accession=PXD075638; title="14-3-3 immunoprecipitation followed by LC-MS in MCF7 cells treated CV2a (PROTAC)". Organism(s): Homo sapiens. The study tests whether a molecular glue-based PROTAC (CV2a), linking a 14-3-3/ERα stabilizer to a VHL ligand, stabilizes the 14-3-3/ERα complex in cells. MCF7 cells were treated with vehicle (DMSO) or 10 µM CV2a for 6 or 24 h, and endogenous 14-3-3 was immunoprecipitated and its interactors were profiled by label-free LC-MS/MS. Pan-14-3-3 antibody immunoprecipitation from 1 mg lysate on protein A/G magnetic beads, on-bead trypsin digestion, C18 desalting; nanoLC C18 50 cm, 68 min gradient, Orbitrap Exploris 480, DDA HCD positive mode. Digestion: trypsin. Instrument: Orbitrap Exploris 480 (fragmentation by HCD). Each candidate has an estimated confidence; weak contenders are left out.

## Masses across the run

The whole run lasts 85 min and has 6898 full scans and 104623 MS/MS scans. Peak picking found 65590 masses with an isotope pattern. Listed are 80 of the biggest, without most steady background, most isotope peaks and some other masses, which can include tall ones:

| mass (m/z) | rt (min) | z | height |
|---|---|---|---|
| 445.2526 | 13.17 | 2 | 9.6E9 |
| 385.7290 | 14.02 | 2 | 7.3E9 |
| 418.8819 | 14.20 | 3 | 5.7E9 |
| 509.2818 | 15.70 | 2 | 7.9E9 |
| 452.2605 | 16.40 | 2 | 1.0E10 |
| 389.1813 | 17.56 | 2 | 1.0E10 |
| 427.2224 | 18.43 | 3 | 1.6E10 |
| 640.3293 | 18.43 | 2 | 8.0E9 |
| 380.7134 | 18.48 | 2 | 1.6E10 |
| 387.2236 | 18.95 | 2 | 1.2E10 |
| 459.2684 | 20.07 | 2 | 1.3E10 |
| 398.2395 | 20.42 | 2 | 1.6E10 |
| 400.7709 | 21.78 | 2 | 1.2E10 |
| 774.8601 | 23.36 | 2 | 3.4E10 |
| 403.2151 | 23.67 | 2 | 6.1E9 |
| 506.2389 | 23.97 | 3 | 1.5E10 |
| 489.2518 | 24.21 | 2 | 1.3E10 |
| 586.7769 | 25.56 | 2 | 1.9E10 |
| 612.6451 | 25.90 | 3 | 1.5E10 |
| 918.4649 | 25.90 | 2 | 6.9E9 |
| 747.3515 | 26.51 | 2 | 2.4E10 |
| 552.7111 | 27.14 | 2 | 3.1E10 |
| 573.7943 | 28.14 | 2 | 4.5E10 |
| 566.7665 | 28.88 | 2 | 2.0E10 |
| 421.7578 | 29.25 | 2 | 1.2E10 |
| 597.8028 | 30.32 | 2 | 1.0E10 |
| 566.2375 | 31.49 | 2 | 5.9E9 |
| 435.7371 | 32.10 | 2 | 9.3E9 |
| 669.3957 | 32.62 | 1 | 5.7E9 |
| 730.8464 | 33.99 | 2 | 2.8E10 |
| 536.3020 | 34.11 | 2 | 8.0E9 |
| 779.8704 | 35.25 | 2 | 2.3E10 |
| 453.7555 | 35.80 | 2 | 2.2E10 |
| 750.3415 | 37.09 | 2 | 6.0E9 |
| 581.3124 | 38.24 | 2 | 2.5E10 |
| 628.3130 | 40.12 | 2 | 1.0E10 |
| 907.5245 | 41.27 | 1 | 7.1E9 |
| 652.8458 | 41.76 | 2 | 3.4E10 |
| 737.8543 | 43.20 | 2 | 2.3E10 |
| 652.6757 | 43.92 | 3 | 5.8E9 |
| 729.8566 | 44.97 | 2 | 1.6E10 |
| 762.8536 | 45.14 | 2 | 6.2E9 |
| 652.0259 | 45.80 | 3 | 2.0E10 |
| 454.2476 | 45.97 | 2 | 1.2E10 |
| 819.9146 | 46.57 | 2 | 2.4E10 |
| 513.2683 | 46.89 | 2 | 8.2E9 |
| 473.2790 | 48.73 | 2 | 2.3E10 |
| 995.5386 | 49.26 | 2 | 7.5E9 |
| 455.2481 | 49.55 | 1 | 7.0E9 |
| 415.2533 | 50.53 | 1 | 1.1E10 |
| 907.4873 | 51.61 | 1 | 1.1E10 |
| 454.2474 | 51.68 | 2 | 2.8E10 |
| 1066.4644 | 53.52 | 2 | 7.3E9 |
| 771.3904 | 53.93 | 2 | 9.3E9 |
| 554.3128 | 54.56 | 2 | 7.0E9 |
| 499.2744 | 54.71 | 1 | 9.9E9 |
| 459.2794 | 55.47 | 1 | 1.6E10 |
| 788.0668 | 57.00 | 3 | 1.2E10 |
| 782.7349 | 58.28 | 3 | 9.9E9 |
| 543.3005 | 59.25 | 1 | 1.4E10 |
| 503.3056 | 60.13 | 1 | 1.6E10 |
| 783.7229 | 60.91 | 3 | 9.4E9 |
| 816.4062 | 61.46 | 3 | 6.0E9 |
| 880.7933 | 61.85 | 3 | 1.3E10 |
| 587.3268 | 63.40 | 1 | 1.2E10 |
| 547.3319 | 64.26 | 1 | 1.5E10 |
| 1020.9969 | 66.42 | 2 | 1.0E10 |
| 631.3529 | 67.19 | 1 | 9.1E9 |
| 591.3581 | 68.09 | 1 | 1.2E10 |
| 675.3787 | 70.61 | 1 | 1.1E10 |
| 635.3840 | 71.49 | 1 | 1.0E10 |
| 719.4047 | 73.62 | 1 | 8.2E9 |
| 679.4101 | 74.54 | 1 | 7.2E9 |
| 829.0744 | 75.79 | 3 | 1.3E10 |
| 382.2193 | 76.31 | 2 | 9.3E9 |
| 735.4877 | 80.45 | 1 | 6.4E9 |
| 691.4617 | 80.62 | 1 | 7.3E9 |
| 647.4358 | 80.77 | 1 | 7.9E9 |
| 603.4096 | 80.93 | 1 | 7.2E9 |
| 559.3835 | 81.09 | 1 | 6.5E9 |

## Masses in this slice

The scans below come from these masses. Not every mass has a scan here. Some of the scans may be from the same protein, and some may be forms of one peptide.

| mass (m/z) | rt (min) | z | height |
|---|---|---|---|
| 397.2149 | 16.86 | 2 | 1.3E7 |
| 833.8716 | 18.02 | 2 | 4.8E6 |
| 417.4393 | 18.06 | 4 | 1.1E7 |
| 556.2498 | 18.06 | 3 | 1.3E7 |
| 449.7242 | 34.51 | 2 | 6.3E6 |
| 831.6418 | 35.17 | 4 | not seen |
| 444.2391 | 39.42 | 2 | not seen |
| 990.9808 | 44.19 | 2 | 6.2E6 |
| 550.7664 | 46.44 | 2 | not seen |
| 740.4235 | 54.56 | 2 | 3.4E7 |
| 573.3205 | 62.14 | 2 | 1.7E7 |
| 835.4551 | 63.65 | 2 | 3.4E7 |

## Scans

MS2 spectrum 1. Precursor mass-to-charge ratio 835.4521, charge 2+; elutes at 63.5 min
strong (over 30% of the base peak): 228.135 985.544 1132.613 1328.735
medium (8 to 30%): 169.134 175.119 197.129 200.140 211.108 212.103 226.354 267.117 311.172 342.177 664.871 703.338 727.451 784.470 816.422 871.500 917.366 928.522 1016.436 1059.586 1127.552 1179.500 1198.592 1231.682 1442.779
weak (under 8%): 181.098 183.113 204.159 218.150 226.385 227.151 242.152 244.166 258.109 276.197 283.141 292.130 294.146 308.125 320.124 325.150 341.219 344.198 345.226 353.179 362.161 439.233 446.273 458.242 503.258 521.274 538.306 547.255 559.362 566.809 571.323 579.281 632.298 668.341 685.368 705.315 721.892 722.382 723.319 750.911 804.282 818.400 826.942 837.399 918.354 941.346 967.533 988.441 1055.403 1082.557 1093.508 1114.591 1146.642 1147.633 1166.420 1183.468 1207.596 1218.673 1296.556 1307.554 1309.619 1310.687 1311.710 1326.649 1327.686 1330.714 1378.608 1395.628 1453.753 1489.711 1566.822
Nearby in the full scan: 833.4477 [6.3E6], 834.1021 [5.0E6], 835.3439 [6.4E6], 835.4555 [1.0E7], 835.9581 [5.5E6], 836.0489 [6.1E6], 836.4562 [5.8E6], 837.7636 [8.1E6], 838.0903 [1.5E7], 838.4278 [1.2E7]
Labelled peaks: y1 +R = 175.119, y3 +GL = 345.226, y4 +T = 446.273, y5 +L = 559.362, y7 +PA = 727.451, y8 +G = 784.470, y9 +S = 871.500, y10 +G = 928.522, y11 +G = 985.544, y12 +F = 1132.613, y12^2 = 566.809, y13 +V = 1231.682, y14 +P = 1328.735, y14^2 = 664.871, y15 +N = 1442.779, y15^2 = 721.892, b2 +NL = 228.135, b3 +N = 342.177, b4 +P = 439.233, b6 +VF = 685.368, y11-H2O = 967.533, y14-NH3 = 1311.710, b2-NH3 = 211.108, b3-NH3 = 325.150, b5-NH3 = 521.274, b6-NH3 = 668.341, a2 = 200.140, precursor-NH3^2 = 826.942, int PV-CO = 169.134, int PV = 197.129, int NP = 212.103, int NPV = 311.172, int PVF = 344.198, int NPVF = 458.242
Best match: NLNPVFGGSGPALTGLR
Match confidence: 99%
Source protein: Ubiquitin carboxyl-terminal hydrolase 8 (USP8, P40818)

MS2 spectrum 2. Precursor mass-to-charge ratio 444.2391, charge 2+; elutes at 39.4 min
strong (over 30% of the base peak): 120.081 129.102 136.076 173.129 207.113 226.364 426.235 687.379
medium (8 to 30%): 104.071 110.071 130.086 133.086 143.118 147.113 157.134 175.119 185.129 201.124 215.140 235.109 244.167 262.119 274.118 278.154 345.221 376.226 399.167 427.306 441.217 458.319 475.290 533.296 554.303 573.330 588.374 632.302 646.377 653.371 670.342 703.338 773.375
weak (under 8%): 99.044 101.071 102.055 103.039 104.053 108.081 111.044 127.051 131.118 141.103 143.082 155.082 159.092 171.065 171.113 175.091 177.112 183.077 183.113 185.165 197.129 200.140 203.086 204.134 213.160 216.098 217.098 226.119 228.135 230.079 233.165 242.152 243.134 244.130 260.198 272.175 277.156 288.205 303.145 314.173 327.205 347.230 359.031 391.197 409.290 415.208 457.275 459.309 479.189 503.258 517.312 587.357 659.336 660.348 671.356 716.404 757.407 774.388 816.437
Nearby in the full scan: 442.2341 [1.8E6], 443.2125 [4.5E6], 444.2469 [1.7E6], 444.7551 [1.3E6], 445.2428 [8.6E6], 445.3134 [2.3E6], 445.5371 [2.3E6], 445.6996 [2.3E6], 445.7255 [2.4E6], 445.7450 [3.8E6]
Labelled peaks: y1 +K = 147.113, y2 +M = 278.154, y3 +Y = 441.217, y4 +L = 554.303, y5 +V = 653.371, y6 +Y = 816.437, b2 +AY = 235.109, y1-H2O = 129.102, y1-NH3 = 130.086, b2-H2O = 217.098, a2 = 207.113, M immonium = 104.053, Y immonium = 136.076
Best match: AYVLYMK
Match confidence: 99%
Source protein: Ubiquitin carboxyl-terminal hydrolase 8 (USP8, P40818)

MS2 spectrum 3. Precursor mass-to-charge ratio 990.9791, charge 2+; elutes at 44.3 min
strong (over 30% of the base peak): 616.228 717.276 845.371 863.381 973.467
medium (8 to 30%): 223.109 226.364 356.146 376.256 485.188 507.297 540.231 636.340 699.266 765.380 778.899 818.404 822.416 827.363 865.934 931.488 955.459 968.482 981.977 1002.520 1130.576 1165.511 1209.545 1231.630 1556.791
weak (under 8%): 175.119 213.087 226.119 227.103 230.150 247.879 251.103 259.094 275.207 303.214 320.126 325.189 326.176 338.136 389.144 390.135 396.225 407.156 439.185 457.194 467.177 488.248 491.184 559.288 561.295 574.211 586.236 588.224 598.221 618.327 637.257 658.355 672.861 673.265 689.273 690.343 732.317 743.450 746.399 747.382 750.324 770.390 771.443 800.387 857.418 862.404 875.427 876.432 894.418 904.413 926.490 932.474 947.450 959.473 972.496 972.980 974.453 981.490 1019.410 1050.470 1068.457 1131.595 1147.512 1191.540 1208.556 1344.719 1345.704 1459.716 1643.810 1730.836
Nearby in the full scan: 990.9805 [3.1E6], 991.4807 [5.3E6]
Labelled peaks: y1 +R = 175.119, y2 +K = 303.214, y4 +EE = 561.295, y5 +E = 690.343, y6 +Q = 818.404, y7 +I = 931.488, y8 +A = 1002.520, y9 +Q = 1130.576, y10 +T = 1231.630, y11 +I = 1344.719, y11^2 = 672.861, y12 +D = 1459.716, y13 +P = 1556.791, y13^2 = 778.899, y14 +S = 1643.810, y14^2 = 822.416, y15 +S = 1730.836, y15^2 = 865.934, y16^2 +Y = 947.450, b2 +SY = 251.103, b3 +S = 338.136, b6 +SPD = 637.257, b7 +I = 750.324, b10 +TQA = 1050.470, y6-H2O = 800.387, y13-NH3^2 = 770.390, y15-NH3^2 = 857.418, b3-H2O = 320.126, b4-H2O = 407.156, b7-H2O = 732.317, a2 = 223.109, precursor-H2O^2 = 981.977
Best match: SYSSPDITQAIQEEEKR
Match confidence: 99%
Source protein: Ubiquitin carboxyl-terminal hydrolase 8 (USP8, P40818)

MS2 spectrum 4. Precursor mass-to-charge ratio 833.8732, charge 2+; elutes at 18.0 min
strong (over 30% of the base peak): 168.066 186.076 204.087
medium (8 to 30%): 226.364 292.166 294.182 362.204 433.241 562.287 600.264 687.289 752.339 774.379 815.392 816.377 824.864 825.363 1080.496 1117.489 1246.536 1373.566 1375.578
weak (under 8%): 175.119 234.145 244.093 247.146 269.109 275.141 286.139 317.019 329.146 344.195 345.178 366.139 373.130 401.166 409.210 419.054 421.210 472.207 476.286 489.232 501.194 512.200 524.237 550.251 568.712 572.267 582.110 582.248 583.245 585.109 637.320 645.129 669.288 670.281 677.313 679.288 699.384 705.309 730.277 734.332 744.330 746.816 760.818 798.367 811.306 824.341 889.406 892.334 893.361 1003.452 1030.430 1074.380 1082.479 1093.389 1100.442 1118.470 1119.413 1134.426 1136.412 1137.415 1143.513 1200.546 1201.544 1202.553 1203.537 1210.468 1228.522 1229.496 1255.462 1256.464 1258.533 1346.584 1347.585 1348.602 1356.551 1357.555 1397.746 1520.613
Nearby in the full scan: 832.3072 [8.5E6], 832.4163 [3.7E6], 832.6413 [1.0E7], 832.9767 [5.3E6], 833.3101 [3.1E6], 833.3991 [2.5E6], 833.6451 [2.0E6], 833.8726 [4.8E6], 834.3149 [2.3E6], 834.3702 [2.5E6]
Labelled peaks: y2 +FK = 294.182, y3 +D = 409.210, y4 +D = 524.237, y5 +L = 637.320, y6 +H = 774.379, y7 +D = 889.406, y8 +N = 1003.452, y9 +N = 1117.489, y10 +E = 1246.536, y11 +E = 1375.578, y12^2 +K = 752.339, b2 +YK = 292.166, b3 +E = 421.210, b4 +E = 550.251, b7 +NND = 893.361, b8 +H = 1030.430, b9 +L = 1143.513, b9^2 = 572.267, b10 +D = 1258.533, b11 +D = 1373.566, b11^2 = 687.289, b12 +F = 1520.613, b12^2 = 760.818, y10-H2O = 1228.522, y10-NH3 = 1229.496, y11-H2O = 1357.555, y11-H2O^2 = 679.288, b2-NH3 = 275.141, b11-NH3 = 1356.551, precursor-H2O^2 = 824.864, precursor-NH3^2 = 825.363
Best match: YKEENNDHLDDFK
Match confidence: 99%
Source protein: Ubiquitin carboxyl-terminal hydrolase 8 (USP8, P40818)

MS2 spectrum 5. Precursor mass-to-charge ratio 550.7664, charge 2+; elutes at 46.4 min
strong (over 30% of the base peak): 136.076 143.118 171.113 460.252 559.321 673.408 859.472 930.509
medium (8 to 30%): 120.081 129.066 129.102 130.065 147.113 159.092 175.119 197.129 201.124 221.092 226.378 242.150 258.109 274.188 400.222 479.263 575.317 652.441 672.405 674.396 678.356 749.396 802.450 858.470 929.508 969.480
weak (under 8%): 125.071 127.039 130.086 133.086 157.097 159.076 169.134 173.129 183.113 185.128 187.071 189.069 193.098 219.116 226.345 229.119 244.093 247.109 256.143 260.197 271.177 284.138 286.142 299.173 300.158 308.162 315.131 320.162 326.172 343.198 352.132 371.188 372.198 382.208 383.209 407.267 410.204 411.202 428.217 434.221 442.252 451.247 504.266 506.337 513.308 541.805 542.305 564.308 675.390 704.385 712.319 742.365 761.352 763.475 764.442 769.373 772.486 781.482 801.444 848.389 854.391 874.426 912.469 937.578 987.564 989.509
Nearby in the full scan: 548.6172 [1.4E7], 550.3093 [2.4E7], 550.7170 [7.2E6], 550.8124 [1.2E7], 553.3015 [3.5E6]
Labelled peaks: y1 +R = 175.119, y4 +EFL = 564.308, y5 +N = 678.356, y6 +A = 749.396, y7 +Y = 912.469, y8 +G = 969.480, b2 +MG = 189.069, b3 +Y = 352.132, y2-NH3 = 271.177, F immonium = 120.081, Y immonium = 136.076
Best match: MGYANEFLR
Match confidence: 90%
Source protein: Polyhomeotic-like protein 3 (PHC3, Q8NDX5)
Probably co-isolated: GLAGEIVGEVR (2+), giving b2 = 171.113, b3 = 242.150, y2 = 274.188, b4 = 299.173, b5 = 428.217, y4 = 460.252, y5 = 559.321, y6 = 672.405, y7 = 801.444, y8 = 858.470, y9 = 929.508

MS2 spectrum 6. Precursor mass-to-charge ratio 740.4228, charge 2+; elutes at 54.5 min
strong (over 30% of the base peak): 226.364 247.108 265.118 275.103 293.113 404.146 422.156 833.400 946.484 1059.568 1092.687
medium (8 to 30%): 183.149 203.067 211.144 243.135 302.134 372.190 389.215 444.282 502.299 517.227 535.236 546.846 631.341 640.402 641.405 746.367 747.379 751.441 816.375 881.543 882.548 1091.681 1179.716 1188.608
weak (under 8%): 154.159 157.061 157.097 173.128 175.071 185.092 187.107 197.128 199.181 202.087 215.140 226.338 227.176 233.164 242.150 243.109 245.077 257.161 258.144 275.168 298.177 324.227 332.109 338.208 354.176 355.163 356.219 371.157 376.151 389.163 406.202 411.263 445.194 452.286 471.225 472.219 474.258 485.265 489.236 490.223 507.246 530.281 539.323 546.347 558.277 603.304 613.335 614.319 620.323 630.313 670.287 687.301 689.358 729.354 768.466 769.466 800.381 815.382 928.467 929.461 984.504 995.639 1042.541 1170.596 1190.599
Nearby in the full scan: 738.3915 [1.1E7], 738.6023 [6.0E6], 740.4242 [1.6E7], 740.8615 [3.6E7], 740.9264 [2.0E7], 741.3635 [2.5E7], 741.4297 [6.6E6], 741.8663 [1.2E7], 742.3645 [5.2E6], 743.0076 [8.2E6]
Labelled peaks: y4 = 444.282, y6 +PV = 640.402, y7 +Q = 768.466, y8 +I = 881.543, y10 +PI = 1091.681, y10^2 = 546.347, b2 +SD = 203.067, b3 +V = 302.134, b4 +S = 389.163, y7-NH3 = 751.441, b4-H2O = 371.157, a2 = 175.071
Best match: SDVSPIIQPVPSIK
Match confidence: 90%
Source protein: Ubiquitin carboxyl-terminal hydrolase 8 (USP8, P40818)
Probably co-isolated: EYELLSDELNQK (2+), giving y2 = 275.168, b2 = 293.113, y3 = 389.215, b3 = 422.156, y4 = 502.299, b4 = 535.236, y5 = 631.341, y6 = 746.367, y7 = 833.400, y8 = 946.484, y9 = 1059.568, y10 = 1188.608

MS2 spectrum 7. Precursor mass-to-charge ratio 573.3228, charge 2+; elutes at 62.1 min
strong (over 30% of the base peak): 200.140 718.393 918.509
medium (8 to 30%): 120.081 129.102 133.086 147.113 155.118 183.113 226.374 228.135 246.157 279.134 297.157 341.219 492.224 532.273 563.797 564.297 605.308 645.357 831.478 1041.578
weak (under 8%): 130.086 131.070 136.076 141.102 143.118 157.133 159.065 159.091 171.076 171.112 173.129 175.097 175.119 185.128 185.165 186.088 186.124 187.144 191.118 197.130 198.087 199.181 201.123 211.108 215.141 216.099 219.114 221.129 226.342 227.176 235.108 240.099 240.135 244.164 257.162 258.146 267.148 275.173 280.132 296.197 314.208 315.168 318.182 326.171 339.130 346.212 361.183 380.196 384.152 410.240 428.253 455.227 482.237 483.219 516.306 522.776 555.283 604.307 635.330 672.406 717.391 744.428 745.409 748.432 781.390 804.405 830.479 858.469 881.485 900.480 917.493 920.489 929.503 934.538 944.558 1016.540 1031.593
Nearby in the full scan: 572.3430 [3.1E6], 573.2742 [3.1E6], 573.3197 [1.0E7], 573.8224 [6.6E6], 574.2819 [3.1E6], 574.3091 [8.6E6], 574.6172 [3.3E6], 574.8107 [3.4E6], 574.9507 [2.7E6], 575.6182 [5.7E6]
Labelled peaks: y1 +R = 175.119, y2 +A = 246.157, y3 +D = 361.183, y4 +M = 492.224, y5 +I = 605.308, y6 +I = 718.393, y7 +L = 831.478, y8 +S = 918.509, y9 +I = 1031.593, y9^2 = 516.306, b2 +NI = 228.135, b3 +S = 315.168, b4 +L = 428.253, b8 = 900.480, b2-NH3 = 211.108, b3-H2O = 297.157, b4-H2O = 410.240, a2 = 200.140, int IS-CO = 173.129, int IS-H2O = 183.113, int LI-CO = 199.181, int IS = 201.123, int LI = 227.176, int ISL-H2O = 296.197, int ISL = 314.208
Best match: NISLIIMDAR
Match confidence: 99%
Source protein: Ubiquitin carboxyl-terminal hydrolase 8 (USP8, P40818)

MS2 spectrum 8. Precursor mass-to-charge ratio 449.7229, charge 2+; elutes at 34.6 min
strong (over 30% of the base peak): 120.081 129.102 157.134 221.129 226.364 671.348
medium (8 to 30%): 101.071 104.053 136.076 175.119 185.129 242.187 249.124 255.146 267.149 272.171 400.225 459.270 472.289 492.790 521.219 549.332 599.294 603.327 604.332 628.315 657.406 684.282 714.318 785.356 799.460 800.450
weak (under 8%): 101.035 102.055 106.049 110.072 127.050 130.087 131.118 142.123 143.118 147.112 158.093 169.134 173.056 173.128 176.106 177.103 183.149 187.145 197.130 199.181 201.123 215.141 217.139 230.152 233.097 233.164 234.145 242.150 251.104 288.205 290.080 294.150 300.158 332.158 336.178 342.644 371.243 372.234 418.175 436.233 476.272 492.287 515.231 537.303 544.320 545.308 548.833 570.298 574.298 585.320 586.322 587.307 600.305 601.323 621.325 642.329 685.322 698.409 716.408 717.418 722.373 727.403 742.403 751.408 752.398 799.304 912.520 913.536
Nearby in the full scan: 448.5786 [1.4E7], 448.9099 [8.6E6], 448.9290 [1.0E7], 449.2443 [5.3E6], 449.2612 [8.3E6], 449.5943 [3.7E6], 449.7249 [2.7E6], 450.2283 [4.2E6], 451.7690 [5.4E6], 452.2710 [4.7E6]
Labelled peaks: y1 +R = 175.119, y3 +FN = 436.233, y4 +Y = 599.294, y5 +D = 714.318, y6 +A = 785.356, b2 +LA = 185.129, b3 +D = 300.158, y1-NH3 = 158.093, a2 = 157.134, F immonium = 120.081, Y immonium = 136.076
Best match: LADYFNR
Match confidence: 75%
Source protein: Ubiquitin carboxyl-terminal hydrolase 8 (USP8, P40818), if the peptide is right

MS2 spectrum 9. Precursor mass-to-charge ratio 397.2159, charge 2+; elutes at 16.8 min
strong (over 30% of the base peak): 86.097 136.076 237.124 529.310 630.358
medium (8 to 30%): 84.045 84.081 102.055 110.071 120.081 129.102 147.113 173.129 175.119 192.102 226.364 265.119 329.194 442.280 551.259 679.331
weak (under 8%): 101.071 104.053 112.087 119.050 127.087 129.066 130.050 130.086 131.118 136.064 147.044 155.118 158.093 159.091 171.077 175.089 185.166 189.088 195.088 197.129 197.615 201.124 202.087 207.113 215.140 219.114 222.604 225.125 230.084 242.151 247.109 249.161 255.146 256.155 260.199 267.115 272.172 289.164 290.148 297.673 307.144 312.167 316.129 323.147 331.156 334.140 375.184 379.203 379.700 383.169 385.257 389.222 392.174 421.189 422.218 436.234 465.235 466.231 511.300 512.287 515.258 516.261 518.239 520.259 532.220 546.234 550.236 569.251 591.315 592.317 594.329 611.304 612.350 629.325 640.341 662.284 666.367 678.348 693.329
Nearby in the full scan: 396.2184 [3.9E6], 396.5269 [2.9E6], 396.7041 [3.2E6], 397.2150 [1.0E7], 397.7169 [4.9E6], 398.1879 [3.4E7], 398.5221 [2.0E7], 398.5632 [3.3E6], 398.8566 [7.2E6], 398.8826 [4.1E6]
Labelled peaks: y1 +R = 175.119, y2 +P = 272.172, y3 +G = 329.194, y4 +L = 442.280, y5 +S = 529.310, y6 +T = 630.358, b2 +YT = 265.119, b4 +SL = 465.235, y1-NH3 = 158.093, y2-NH3 = 255.146, y3-NH3 = 312.167, y5-H2O = 511.300, y5-NH3 = 512.287, y5-H2O^2 = 256.155, y6-H2O = 612.350, b2-H2O = 247.109, b3-H2O = 334.140, a2 = 237.124, int TS-H2O = 171.077, int SL-CO = 173.129, int TS = 189.088, int SL = 201.124, L/I immonium = 86.097, R-NH3 immonium = 112.087, Y immonium = 136.076
Best match: YTSLGPR
Match confidence: 99%
Source protein: Ubiquitin carboxyl-terminal hydrolase 8 (USP8, P40818)

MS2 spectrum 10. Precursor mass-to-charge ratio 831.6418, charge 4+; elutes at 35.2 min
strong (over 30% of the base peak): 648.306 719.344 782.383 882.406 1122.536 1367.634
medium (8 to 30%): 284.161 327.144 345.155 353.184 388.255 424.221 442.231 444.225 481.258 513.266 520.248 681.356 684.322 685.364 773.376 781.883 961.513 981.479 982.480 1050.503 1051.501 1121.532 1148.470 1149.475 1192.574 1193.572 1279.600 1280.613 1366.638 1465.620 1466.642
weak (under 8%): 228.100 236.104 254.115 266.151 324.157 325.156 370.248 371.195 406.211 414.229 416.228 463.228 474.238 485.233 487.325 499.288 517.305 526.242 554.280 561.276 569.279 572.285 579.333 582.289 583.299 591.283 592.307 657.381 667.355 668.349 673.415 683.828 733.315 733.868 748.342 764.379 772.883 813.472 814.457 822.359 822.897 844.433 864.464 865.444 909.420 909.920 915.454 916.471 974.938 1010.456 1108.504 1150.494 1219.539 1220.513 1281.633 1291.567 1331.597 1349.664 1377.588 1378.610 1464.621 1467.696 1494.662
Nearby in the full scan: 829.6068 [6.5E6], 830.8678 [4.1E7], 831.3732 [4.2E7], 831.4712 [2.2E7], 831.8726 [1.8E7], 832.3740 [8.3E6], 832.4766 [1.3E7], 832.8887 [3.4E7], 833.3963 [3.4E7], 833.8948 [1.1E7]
Labelled peaks: y5 = 579.333, y8 +PST = 864.464, y9 +P = 961.513, y9^2 = 481.258, b2 +YY = 327.144, b11 = 1331.597, b12 +Y = 1494.662, b15^2 +PPE = 909.420, b16^2 +M = 974.938, b17^2 +A = 1010.456, y8-NH3^2 = 424.221, y21-H2O^2 = 1121.532, b15^2+i = 909.920
Best match: YYHSPTNTVHMYPPEMAPSSAPPSTPPTHK isolated at M+1
Match confidence: 45%
Source protein: Ubiquitin carboxyl-terminal hydrolase 8 (USP8, P40818), if the peptide is right

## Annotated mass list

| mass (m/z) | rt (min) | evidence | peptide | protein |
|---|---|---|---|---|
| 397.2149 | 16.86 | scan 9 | YTSLGPR | USP8 |
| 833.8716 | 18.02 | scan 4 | YKEENNDHLDDFK | USP8 |
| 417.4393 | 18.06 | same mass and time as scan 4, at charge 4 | YKEENNDHLDDFK | USP8 |
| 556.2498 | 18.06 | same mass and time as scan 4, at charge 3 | YKEENNDHLDDFK | USP8 |
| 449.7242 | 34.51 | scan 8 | LADYFNR (uncertain) | USP8, if the peptide is right |
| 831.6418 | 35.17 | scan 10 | YYHSPTNTVHMYPPEMAPSSAPPSTPPTHK isolated at M+1 (only a guess) | USP8, if the peptide is right |
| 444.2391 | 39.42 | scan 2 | AYVLYMK | USP8 |
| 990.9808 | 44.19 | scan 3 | SYSSPDITQAIQEEEKR | USP8 |
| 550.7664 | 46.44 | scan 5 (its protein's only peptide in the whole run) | MGYANEFLR | PHC3 (rests on one peptide) |
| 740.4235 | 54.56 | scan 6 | SDVSPIIQPVPSIK | USP8 |
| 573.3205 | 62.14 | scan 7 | NISLIIMDAR | USP8 |
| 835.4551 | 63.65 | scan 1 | NLNPVFGGSGPALTGLR | USP8 |

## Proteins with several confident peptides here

- Scans 1, 2, 3, 4, 6, 7 and 9: 7 peptides of Ubiquitin carboxyl-terminal hydrolase 8 (USP8, P40818). These scans cover residues 59-65, 196-205, 389-402, 716-732, 764-780, 893-905 and 1106-1112 of its 1118 residues. Scans 8 and 10 may belong here too.